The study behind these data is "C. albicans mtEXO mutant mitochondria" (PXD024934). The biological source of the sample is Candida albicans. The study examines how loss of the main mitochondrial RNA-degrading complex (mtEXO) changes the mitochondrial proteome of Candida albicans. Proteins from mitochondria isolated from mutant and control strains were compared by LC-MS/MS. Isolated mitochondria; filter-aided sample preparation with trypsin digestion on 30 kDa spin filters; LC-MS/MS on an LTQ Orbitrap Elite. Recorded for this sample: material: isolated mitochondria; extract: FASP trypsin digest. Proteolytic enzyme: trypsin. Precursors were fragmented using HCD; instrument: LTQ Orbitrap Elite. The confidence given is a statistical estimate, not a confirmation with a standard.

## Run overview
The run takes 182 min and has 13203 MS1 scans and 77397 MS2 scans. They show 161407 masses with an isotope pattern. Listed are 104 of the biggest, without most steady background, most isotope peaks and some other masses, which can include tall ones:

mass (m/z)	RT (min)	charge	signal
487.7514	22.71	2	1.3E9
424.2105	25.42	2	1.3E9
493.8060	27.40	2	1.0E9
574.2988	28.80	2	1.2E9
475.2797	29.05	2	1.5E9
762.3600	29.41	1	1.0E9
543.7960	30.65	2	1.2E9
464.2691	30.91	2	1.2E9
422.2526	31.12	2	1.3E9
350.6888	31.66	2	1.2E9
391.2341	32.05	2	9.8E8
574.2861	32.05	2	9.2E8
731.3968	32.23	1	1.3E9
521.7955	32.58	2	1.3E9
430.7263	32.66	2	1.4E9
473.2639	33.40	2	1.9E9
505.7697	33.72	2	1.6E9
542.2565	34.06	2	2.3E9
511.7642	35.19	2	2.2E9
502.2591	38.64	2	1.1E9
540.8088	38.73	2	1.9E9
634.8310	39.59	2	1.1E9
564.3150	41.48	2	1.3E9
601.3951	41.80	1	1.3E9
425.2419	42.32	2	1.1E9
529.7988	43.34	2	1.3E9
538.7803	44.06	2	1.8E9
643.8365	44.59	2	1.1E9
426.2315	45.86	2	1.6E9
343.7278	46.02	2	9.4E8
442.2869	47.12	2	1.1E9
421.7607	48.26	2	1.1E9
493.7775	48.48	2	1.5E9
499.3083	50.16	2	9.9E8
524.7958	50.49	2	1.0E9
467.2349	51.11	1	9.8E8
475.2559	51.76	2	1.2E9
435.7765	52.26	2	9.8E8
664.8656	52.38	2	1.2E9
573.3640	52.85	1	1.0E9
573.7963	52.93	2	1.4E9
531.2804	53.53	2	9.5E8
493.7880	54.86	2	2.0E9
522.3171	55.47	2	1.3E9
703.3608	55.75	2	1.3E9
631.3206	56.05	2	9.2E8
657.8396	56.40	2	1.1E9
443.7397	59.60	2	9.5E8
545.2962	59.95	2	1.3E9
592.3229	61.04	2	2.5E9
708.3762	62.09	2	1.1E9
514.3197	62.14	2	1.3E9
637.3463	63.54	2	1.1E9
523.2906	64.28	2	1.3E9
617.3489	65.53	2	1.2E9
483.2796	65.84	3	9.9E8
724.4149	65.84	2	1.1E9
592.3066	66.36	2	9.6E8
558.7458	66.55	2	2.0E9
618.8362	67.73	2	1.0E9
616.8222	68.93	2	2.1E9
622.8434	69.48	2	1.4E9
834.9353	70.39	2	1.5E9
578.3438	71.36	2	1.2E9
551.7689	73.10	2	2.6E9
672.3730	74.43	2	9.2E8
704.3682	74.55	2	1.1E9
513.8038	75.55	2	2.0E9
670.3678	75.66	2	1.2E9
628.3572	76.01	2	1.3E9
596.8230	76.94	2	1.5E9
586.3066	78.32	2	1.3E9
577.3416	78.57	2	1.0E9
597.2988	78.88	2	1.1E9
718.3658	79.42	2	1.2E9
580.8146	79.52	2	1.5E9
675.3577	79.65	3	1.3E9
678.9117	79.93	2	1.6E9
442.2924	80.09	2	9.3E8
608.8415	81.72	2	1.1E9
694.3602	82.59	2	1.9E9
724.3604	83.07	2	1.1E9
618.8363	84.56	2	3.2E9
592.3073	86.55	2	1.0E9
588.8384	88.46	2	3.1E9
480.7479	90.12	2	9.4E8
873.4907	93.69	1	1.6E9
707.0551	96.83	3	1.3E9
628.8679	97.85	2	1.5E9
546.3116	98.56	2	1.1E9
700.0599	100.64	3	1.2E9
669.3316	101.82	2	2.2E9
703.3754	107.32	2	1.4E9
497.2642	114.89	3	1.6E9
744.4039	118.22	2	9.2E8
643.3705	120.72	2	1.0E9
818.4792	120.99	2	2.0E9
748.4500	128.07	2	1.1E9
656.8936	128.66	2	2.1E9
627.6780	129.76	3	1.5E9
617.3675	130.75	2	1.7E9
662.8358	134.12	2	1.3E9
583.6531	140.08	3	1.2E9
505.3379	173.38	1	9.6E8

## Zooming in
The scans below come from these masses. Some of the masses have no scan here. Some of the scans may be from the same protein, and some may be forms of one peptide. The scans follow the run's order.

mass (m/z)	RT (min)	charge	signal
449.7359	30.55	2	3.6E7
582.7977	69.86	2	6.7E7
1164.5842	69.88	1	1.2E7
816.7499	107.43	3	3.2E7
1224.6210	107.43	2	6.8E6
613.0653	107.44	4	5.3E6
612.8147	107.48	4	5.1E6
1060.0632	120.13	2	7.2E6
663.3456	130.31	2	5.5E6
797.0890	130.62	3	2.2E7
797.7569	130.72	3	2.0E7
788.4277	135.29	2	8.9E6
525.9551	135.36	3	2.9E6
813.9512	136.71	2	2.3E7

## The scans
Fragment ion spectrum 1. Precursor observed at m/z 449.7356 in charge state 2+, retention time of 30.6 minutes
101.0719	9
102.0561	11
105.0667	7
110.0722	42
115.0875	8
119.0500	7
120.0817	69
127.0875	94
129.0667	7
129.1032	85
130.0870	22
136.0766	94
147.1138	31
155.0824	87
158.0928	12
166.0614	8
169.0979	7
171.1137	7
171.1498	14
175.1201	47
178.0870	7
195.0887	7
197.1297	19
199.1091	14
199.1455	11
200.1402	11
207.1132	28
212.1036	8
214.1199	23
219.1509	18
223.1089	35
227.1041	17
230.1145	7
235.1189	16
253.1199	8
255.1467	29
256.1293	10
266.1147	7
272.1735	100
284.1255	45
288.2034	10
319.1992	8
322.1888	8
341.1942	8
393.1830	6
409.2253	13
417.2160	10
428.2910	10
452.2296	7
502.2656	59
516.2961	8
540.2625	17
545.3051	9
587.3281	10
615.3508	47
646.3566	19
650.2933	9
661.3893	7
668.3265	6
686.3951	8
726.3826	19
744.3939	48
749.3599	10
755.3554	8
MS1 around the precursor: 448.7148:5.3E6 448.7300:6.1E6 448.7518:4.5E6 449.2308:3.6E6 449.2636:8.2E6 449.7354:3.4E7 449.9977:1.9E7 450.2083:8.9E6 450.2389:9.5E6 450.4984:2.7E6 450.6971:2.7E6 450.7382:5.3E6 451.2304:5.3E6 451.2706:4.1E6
Rank 1: GPEITEPR
Certainty: very strong, 99%
Protein: Alpha-MPP (MAS2, A0A1D8PN84)
Interpreted peaks: 102.0561 [immonium E]; 127.0875 [a2]; 155.0824 [b2]; 158.0928 [y1-NH3]; 175.1201 [y1]; 199.1091 [int(PE-CO)]; 227.1041 [int(PE)]; 255.1467 [y2-NH3]; 256.1293 [a3]; 266.1147 [b3-H2O]; 272.1735 [y2]; 284.1255 [b3]; 502.2656 [y4]; 615.3508 [y5]; 726.3826 [y6-H2O]; 744.3939 [y6]

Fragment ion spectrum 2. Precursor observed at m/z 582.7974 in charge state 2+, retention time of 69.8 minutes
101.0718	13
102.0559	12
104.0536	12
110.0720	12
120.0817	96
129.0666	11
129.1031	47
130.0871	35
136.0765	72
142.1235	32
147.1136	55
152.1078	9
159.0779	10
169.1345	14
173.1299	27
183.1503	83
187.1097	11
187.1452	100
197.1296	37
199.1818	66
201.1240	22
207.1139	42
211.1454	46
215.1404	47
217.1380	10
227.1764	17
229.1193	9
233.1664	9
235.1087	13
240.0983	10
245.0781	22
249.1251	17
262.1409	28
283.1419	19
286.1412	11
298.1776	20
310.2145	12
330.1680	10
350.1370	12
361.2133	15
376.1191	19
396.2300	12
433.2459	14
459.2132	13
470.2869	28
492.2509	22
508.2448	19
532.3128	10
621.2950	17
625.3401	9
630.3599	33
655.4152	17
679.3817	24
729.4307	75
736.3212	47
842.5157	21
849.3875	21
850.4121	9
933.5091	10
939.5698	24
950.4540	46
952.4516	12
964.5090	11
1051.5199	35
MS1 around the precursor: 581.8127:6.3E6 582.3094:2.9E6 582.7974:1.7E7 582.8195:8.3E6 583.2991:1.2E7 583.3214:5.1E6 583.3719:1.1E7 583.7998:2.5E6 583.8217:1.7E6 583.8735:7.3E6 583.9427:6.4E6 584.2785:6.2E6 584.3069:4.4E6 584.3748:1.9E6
Rank 1: ITTIDEMVDK
Certainty: very strong, 99%
Protein: Alpha-MPP (MAS2, A0A1D8PN84)
Interpreted peaks: 102.0559 [immonium E]; 104.0536 [immonium M]; 129.1031 [y1-H2O]; 130.0871 [y1-NH3]; 147.1136 [y1]; 187.1452 [a2]; 197.1296 [b2-H2O]; 215.1404 [b2]; 262.1409 [y2]; 298.1776 [b3-H2O]; 330.1680 [int(TID)]; 361.2133 [y3]; 376.1191 [int(DEM)]; 459.2132 [int(TIDE)]; 492.2509 [y4]; 621.2950 [y5]; 736.3212 [y6]; 950.4540 [y8]
Likely co-fragmented peptide: LSDGLFVNTAK [z=2] - 201.1240 [b2]; 433.2459 [y4]; 532.3128 [y5]; 679.3817 [y6]; 964.5090 [y9]

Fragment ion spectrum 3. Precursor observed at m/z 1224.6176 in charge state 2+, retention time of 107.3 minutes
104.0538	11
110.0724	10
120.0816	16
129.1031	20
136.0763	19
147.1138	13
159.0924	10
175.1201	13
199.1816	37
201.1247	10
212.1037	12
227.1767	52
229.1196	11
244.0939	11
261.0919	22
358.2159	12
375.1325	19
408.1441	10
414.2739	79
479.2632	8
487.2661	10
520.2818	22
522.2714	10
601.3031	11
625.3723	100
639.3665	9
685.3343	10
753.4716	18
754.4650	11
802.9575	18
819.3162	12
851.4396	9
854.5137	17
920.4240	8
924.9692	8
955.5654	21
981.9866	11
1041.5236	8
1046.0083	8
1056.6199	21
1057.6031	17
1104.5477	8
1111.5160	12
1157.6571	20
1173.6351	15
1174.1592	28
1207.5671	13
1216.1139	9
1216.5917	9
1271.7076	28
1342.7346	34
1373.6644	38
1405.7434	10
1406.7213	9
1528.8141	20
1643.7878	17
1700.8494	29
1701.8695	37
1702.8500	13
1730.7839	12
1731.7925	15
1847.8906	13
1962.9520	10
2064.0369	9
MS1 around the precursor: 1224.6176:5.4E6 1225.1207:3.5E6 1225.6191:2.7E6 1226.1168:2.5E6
Rank 1: LIMENFGDWANTTTTKPNPGIK
Certainty: very strong, 99%
Protein: Alpha-MPP (MAS2, A0A1D8PN84)
Interpreted peaks: 104.0538 [immonium M]; 120.0816 [immonium F]; 129.1031 [y1-H2O]; 147.1138 [y1]; 159.0924 [immonium W]; 199.1816 [a2]; 212.1037 [int(PN)]; 227.1767 [b2]; 244.0939 [int(EN)]; 261.0919 [int(ME)]; 358.2159 [b3]; 375.1325 [int(MEN)]; 414.2739 [y4]; 479.2632 [int(PNPGI)]; 487.2661 [b4]; 601.3031 [b5]; 625.3723 [y6]; 753.4716 [y7]; 854.5137 [y8]; 920.4240 [b8]; 955.5654 [y9]; 1046.0083 [y19^2]; 1056.6199 [y10]; 1111.5160 [y20^2]; 1157.6571 [y11]; 1216.1139 [prec-NH3^2]; 1271.7076 [y12]; 1342.7346 [y13]; 1528.8141 [y14]; 1700.8494 [y16]

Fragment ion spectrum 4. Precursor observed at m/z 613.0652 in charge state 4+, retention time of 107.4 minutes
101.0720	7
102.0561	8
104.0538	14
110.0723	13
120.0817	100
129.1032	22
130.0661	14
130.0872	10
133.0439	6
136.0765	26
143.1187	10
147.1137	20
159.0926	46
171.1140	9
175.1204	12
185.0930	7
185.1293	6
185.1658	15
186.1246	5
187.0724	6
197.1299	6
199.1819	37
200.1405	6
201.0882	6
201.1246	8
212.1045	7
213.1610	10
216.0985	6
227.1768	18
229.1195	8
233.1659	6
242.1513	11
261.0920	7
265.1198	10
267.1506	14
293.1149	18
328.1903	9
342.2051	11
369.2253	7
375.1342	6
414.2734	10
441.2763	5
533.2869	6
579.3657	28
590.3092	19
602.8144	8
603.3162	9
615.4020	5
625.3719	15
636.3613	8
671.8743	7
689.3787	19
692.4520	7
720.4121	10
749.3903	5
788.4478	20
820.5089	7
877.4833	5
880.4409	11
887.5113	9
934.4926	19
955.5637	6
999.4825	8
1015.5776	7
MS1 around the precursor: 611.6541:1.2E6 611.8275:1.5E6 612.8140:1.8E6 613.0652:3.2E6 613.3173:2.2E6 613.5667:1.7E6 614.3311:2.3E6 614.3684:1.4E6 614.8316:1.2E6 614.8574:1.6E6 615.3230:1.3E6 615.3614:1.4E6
Rank 1: LIMENFGDWANTTTTKPNPGIK with an M+1 precursor
Certainty: strong, 90%
Protein: Alpha-MPP (MAS2, A0A1D8PN84)
Interpreted peaks: 102.0561 [immonium E]; 104.0538 [immonium M]; 120.0817 [immonium F]; 129.1032 [y1-H2O]; 130.0872 [y1-NH3]; 147.1137 [y1]; 159.0926 [immonium W]; 199.1819 [a2]; 227.1768 [b2]; 375.1342 [int(MEN)]; 414.2734 [y4]; 625.3719 [y6]; 636.3613 [y12^2]; 671.8743 [y13^2]; 955.5637 [y9]

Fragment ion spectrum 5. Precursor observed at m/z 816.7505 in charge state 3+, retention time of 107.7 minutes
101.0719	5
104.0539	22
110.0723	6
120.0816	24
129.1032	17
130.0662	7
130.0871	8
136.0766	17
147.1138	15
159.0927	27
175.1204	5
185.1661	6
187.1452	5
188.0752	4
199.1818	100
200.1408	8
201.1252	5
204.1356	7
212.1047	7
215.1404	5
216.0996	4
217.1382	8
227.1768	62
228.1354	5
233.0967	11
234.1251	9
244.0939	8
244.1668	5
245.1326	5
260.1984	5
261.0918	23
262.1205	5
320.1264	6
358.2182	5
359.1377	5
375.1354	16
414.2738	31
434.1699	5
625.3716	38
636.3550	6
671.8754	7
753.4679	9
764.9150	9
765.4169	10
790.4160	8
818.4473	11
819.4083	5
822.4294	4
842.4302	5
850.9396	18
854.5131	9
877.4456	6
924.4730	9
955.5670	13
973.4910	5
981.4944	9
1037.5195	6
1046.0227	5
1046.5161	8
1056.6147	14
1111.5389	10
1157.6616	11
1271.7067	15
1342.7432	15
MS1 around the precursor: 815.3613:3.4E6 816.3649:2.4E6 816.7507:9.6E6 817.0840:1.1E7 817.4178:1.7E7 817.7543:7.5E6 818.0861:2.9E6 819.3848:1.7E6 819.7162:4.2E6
Same neutral mass as scan 3, in a different charge state and at about the same time. Recurring here: that scan's y8, y9, y10, y11, y12, y13, y19^2 and y20^2.
Rank 1: LIMENFGDWANTTTTKPNPGIK
Certainty: very strong, 99%
Protein: Alpha-MPP (MAS2, A0A1D8PN84)
Interpreted peaks: 104.0539 [immonium M]; 120.0816 [immonium F]; 129.1032 [y1-H2O]; 130.0871 [y1-NH3]; 147.1138 [y1]; 159.0927 [immonium W]; 199.1818 [a2]; 212.1047 [int(PN)]; 216.0996 [int(NT)]; 217.1382 [int(IM-CO)]; 227.1768 [b2]; 233.0967 [int(ME-CO)]; 234.1251 [int(NF-CO)]; 244.0939 [int(EN)]; 245.1326 [int(IM)]; 260.1984 [y2]; 261.0918 [int(ME)]; 262.1205 [int(NF)]; 320.1264 [int(FGD)]; 358.2182 [b3]; 359.1377 [int(GDW)]; 375.1354 [int(MEN)]; 414.2738 [y4]; 434.1699 [int(NFGD)]; 625.3716 [y6]; 636.3550 [y12^2]; 671.8754 [y13^2]; 753.4679 [y7]; 764.9150 [y14^2]; 765.4169 [y14^2 isotope]; 822.4294 [y15^2]; 842.4302 [y16-NH3^2]; 850.9396 [y16^2]; 854.5131 [y8]; 924.4730 [y17^2]; 955.5670 [y9]; 981.4944 [y18^2]; 1046.0227 [y19^2]; 1046.5161 [y19^2 isotope]; 1056.6147 [y10]; 1111.5389 [y20^2]; 1157.6616 [y11]; 1271.7067 [y12]; 1342.7432 [y13]

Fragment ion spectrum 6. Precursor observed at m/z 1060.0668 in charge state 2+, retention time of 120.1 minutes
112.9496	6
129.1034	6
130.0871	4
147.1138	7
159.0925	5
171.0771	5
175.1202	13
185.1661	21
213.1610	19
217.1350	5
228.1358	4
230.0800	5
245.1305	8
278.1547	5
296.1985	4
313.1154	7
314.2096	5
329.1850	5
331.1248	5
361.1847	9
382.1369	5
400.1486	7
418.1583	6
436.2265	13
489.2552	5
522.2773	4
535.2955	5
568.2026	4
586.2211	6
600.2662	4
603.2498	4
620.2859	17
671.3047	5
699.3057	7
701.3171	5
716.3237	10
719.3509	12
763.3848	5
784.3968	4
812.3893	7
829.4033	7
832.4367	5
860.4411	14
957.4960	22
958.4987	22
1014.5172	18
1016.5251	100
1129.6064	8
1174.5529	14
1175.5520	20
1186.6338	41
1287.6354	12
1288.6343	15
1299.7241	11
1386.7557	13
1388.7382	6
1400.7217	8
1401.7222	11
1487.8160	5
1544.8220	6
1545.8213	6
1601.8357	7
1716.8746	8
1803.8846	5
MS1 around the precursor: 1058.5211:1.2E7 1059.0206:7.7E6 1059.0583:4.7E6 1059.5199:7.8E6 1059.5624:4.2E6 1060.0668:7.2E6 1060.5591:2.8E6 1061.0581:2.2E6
Rank 1: VITSNGGTSLGLPSIVMQGER with an M+3 precursor
Certainty: weak, 60%
Alternative assignments: VITSN[Deamidated]GGTSLGLPSIVMQGER with an M+2 precursor - very weak, 35%
Deamidation and a 13C precursor both add about 1 Da.
Protein: Alpha-MPP (MAS2, A0A1D8PN84)
Interpreted peaks (top candidate): 175.1202 [y1]; 185.1661 [a2]; 213.1610 [b2]; 296.1985 [b3-H2O]; 314.2096 [b3]; 361.1847 [y3]; 620.2859 [y5]; 719.3509 [y6]; 832.4367 [y7]; 1016.5251 [y9]; 1129.6064 [y10]; 1186.6338 [y11]; 1299.7241 [y12]; 1386.7557 [y13]; 1544.8220 [y15]; 1545.8213 [y15 isotope]; 1601.8357 [y16]

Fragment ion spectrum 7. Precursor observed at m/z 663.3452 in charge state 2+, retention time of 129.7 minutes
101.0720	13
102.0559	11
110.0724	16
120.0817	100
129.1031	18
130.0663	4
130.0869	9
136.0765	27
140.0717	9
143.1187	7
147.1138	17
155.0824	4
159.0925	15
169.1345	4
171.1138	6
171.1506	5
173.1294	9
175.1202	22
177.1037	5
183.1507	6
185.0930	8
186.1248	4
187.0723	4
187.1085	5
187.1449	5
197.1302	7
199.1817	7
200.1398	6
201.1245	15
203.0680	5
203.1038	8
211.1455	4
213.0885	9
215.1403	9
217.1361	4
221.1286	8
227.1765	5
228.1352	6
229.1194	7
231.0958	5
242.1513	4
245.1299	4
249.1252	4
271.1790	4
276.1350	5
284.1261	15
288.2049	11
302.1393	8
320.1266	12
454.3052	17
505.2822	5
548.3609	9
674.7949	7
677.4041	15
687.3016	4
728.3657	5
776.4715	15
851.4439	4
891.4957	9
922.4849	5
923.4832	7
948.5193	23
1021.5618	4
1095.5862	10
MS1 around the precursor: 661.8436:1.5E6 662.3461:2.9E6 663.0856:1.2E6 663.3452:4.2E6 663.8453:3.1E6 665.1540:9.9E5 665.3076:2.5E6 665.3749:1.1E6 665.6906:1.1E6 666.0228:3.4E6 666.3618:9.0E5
Rank 1: ETFGDVEFILR
Certainty: very strong, 99%
Protein: Alpha-MPP (MAS2, A0A1D8PN84)
Interpreted peaks: 102.0559 [a1]; 120.0817 [immonium F]; 175.1202 [y1]; 203.1038 [a2]; 213.0885 [b2-H2O]; 231.0958 [b2]; 271.1790 [y2-NH3]; 288.2049 [y2]; 320.1266 [int(FGD)]; 548.3609 [y4]; 677.4041 [y5]; 776.4715 [y6]; 891.4957 [y7]; 948.5193 [y8]; 1095.5862 [y9]

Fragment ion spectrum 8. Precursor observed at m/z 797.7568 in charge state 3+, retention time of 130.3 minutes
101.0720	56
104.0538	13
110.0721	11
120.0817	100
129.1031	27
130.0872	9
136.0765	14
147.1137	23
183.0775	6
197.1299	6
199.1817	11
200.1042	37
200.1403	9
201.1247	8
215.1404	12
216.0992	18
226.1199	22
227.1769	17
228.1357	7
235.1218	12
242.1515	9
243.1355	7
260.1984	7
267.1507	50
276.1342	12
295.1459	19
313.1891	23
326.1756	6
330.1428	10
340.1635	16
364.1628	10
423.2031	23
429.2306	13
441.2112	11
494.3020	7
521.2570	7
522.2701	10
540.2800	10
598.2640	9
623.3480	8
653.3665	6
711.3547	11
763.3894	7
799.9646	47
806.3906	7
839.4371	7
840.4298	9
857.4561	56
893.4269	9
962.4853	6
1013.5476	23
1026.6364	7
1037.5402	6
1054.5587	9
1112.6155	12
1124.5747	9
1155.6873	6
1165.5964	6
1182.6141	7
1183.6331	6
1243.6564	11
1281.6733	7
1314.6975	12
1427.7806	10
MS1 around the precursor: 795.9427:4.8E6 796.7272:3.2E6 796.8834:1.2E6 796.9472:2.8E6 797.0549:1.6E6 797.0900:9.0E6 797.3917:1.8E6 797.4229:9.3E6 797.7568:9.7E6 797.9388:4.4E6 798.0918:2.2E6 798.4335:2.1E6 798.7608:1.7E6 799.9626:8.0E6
Rank 1: FFQPQNTVIAMVGVPHEYALK with an M+2 precursor
Certainty: very strong, 98%
Protein: Alpha-MPP (MAS2, A0A1D8PN84)
Interpreted peaks: 101.0720 [immonium Q]; 104.0538 [immonium M]; 110.0721 [immonium H]; 120.0817 [immonium F]; 129.1031 [y1-H2O]; 130.0872 [y1-NH3]; 136.0765 [immonium Y]; 147.1137 [y1]; 197.1299 [int(VP)]; 201.1247 [int(TV)]; 216.0992 [int(NT)]; 226.1199 [int(QP)]; 235.1218 [int(PH)]; 260.1984 [y2]; 267.1507 [a2]; 276.1342 [int(FQ)]; 295.1459 [b2]; 340.1635 [int(PQN)]; 364.1628 [int(PHE)]; 423.2031 [b3]; 429.2306 [y7^2]; 441.2112 [int(PQNT)]; 494.3020 [y4]; 540.2800 [int(PQNTV)]; 598.2640 [int(PHEYA)]; 623.3480 [y5]; 653.3665 [int(PQNTVI)]; 711.3547 [int(PHEYAL)]; 840.4298 [y7-NH3]; 857.4561 [y7]; 962.4853 [b8]; 1013.5476 [y9]; 1112.6155 [y10]; 1243.6564 [y11]; 1314.6975 [y12]; 1427.7806 [y13]

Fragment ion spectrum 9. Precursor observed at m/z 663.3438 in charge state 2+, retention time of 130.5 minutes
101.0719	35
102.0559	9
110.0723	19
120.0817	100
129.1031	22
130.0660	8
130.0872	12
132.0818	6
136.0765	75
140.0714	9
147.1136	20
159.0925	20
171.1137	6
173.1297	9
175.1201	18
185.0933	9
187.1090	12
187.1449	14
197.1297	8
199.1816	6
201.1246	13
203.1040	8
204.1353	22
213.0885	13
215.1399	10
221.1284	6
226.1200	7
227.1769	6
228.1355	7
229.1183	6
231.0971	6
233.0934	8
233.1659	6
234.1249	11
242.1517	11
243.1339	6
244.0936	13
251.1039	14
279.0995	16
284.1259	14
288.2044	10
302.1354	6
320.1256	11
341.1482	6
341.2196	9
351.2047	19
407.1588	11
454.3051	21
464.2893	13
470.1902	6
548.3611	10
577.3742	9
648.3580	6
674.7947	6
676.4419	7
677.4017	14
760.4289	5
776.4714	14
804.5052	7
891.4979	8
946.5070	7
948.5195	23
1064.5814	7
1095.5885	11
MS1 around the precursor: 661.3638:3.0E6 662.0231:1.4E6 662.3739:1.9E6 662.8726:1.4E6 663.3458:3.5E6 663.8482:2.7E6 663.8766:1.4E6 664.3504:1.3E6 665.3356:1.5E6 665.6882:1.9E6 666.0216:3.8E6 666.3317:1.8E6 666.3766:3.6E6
The same precursor as scan 7. Shared peaks include scan 7's y1, y2, y4, y5, y6, y7, y8 and y9.
Rank 1: ETFGDVEFILR
Certainty: very strong, 99%
Protein: Alpha-MPP (MAS2, A0A1D8PN84)
Interpreted peaks: 102.0559 [a1]; 120.0817 [immonium F]; 175.1201 [y1]; 203.1040 [a2]; 213.0885 [b2-H2O]; 231.0971 [b2]; 288.2044 [y2]; 320.1256 [int(FGD)]; 548.3611 [y4]; 677.4017 [y5]; 776.4714 [y6]; 891.4979 [y7]; 948.5195 [y8]; 1095.5885 [y9]

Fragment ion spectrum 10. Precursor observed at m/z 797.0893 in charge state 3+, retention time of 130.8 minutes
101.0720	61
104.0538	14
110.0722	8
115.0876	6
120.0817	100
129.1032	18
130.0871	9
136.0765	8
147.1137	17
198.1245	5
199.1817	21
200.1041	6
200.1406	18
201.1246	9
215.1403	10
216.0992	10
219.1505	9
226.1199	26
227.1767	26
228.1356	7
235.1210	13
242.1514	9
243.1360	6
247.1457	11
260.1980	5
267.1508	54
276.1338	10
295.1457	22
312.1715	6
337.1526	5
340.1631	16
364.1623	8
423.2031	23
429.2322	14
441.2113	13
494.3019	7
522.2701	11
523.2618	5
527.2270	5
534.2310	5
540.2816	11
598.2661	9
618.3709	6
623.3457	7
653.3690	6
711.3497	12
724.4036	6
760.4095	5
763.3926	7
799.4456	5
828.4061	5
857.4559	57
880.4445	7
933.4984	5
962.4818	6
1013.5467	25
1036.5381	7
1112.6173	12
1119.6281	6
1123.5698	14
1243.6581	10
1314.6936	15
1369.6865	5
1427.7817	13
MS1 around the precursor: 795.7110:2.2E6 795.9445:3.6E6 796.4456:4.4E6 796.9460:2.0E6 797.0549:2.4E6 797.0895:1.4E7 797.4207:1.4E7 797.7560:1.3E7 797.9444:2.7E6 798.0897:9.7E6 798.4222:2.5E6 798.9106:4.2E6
Rank 1: FFQPQNTVIAMVGVPHEYALK
Certainty: very strong, 99%
Protein: Alpha-MPP (MAS2, A0A1D8PN84)
Interpreted peaks: 101.0720 [immonium Q]; 104.0538 [immonium M]; 110.0722 [immonium H]; 120.0817 [immonium F]; 129.1032 [y1-H2O]; 130.0871 [y1-NH3]; 136.0765 [immonium Y]; 147.1137 [y1]; 198.1245 [int(QP-CO)]; 201.1246 [int(TV)]; 216.0992 [int(NT)]; 226.1199 [int(QP)]; 235.1210 [int(PH)]; 260.1980 [y2]; 267.1508 [a2]; 276.1338 [int(FQ)]; 295.1457 [b2]; 312.1715 [y5^2]; 340.1631 [int(PQN)]; 364.1623 [int(PHE)]; 423.2031 [b3]; 429.2322 [y7^2]; 441.2113 [int(PQNT)]; 494.3019 [y4]; 527.2270 [int(PHEY)]; 540.2816 [int(PQNTV)]; 598.2661 [int(PHEYA)]; 623.3457 [y5]; 653.3690 [int(PQNTVI)]; 711.3497 [int(PHEYAL)]; 760.4095 [y6]; 857.4559 [y7]; 962.4818 [b8]; 1013.5467 [y9]; 1112.6173 [y10]; 1243.6581 [y11]; 1314.6936 [y12]; 1427.7817 [y13]

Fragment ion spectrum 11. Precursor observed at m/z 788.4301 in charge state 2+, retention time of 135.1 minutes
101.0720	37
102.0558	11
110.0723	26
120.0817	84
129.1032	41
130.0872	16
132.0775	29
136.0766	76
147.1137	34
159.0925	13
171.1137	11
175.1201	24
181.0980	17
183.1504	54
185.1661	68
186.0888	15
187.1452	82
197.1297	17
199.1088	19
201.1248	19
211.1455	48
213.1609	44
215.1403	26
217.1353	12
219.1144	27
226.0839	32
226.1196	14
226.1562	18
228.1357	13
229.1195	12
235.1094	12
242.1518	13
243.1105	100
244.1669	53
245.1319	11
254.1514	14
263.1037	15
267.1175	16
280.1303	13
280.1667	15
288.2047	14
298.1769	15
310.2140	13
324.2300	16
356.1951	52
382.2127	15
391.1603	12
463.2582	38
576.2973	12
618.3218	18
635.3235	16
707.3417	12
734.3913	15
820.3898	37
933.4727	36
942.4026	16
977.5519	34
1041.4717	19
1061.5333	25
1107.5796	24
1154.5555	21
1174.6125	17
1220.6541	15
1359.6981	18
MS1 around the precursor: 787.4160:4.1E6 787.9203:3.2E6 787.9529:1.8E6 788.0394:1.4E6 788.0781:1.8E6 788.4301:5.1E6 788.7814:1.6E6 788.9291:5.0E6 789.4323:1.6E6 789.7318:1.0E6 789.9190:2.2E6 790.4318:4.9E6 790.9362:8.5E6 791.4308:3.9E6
Rank 1: NQLISSLLMNVESK
Certainty: strong, 90%
Protein: Alpha-MPP (MAS2, A0A1D8PN84)
Interpreted peaks: 101.0720 [immonium Q]; 102.0558 [immonium E]; 129.1032 [y1-H2O]; 130.0872 [y1-NH3]; 147.1137 [y1]; 226.0839 [b2-NH3]; 243.1105 [b2]; 356.1951 [b3]; 576.2973 [y5]; 707.3417 [y6]; 1107.5796 [y10]; 1220.6541 [y11]
Likely co-fragmented peptide: TIGGALQISDNSELR [z=2] - 175.1201 [y1]; 215.1403 [b2]; 288.2047 [y2]; 618.3218 [y5]; 820.3898 [y7]; 933.4727 [y8]; 1061.5333 [y9]; 1174.6125 [y10]; 1359.6981 [y13]

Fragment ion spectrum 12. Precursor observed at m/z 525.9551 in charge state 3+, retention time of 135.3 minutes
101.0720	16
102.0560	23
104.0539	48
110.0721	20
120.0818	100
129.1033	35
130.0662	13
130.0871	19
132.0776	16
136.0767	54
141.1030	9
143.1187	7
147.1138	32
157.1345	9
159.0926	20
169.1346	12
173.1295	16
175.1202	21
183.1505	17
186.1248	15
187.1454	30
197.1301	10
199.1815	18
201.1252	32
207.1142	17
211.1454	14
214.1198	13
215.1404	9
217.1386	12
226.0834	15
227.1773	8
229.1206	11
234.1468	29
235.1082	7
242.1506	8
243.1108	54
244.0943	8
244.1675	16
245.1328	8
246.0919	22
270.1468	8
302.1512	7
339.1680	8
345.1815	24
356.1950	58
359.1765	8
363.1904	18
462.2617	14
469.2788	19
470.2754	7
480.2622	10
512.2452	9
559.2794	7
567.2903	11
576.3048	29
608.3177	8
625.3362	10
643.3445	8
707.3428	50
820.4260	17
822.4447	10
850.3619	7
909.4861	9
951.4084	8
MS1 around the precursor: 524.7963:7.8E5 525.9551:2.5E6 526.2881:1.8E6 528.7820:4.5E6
Same neutral mass as scan 11, in a different charge state and at about the same time. The peaks in common include scan 11's b2, b3, y1, y5 and y6.
Rank 1: NQLISSLLMNVESK
Certainty: very strong, 99%
Protein: Alpha-MPP (MAS2, A0A1D8PN84)
Interpreted peaks: 101.0720 [immonium Q]; 102.0560 [immonium E]; 104.0539 [immonium M]; 129.1033 [y1-H2O]; 130.0871 [y1-NH3]; 147.1138 [y1]; 226.0834 [b2-NH3]; 234.1468 [y2]; 243.1108 [b2]; 339.1680 [b3-NH3]; 345.1815 [y3-H2O]; 356.1950 [b3]; 359.1765 [int(LMN)]; 363.1904 [y3]; 462.2617 [y4]; 469.2788 [b4]; 559.2794 [y5-NH3]; 576.3048 [y5]; 625.3362 [b6-H2O]; 643.3445 [b6]; 707.3428 [y6]; 820.4260 [y7]

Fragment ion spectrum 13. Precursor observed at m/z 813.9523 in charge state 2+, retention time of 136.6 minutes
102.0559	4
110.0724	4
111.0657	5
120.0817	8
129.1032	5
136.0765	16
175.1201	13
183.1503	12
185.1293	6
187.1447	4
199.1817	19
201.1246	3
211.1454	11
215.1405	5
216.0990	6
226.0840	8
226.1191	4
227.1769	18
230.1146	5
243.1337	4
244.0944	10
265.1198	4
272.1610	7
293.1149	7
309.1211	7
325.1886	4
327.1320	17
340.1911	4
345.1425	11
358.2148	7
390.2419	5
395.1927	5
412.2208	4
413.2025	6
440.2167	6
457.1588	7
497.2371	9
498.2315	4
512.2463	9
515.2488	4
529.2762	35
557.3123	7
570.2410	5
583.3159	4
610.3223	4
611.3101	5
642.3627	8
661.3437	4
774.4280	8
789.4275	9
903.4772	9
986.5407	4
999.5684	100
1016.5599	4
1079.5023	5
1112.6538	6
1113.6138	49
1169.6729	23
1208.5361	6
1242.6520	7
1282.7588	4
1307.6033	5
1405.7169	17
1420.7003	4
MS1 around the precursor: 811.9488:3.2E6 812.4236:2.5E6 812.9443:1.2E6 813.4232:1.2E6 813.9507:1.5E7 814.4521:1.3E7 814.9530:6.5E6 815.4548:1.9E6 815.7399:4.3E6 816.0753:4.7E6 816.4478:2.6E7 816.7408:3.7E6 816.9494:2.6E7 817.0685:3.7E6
Rank 1: ENTLGLPLFIPQER
Certainty: very strong, 99%
Protein: Alpha-MPP (MAS2, A0A1D8PN84)
Interpreted peaks: 102.0559 [a1]; 120.0817 [immonium F]; 175.1201 [y1]; 183.1503 [int(LP-CO)]; 187.1447 [int(TL-CO)]; 211.1454 [int(LP)]; 215.1405 [int(TL)]; 216.0990 [a2]; 226.0840 [b2-H2O]; 226.1191 [int(PQ)]; 244.0944 [b2]; 272.1610 [int(TLG)]; 327.1320 [b3-H2O]; 345.1425 [b3]; 358.2148 [int(PLF)]; 440.2167 [b4-H2O]; 497.2371 [b5-H2O]; 512.2463 [y4-NH3]; 515.2488 [b5]; 529.2762 [y4]; 610.3223 [b6-H2O]; 611.3101 [b6-NH3]; 642.3627 [y5]; 789.4275 [y6]; 999.5684 [y8]; 1112.6538 [y9]; 1169.6729 [y10]; 1282.7588 [y11]

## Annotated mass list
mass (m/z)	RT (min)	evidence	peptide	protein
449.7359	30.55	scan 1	GPEITEPR	MAS2
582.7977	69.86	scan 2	ITTIDEMVDK	MAS2
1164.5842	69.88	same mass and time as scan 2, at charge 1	ITTIDEMVDK	MAS2
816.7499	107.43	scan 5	LIMENFGDWANTTTTKPNPGIK	MAS2
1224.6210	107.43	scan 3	LIMENFGDWANTTTTKPNPGIK	MAS2
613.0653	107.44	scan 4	LIMENFGDWANTTTTKPNPGIK with an M+1 precursor	MAS2
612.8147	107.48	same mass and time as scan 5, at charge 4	LIMENFGDWANTTTTKPNPGIK	MAS2
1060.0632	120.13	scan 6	VITSNGGTSLGLPSIVMQGER with an M+3 precursor (uncertain)	MAS2
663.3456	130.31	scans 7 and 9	ETFGDVEFILR	MAS2
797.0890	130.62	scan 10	FFQPQNTVIAMVGVPHEYALK	MAS2
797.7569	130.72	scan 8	FFQPQNTVIAMVGVPHEYALK with an M+2 precursor	MAS2
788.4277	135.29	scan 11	NQLISSLLMNVESK	MAS2
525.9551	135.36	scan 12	NQLISSLLMNVESK	MAS2
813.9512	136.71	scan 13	ENTLGLPLFIPQER	MAS2

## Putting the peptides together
- Scans 1, 2, 3, 4, 5, 6, 7, 8, 9, 10, 11, 12 and 13: 8 peptides of Alpha-MPP (MAS2, A0A1D8PN84). These scans cover residues 188-201, 217-259, 399-412, 429-438, 459-490 and 499-506 of its 522 residues.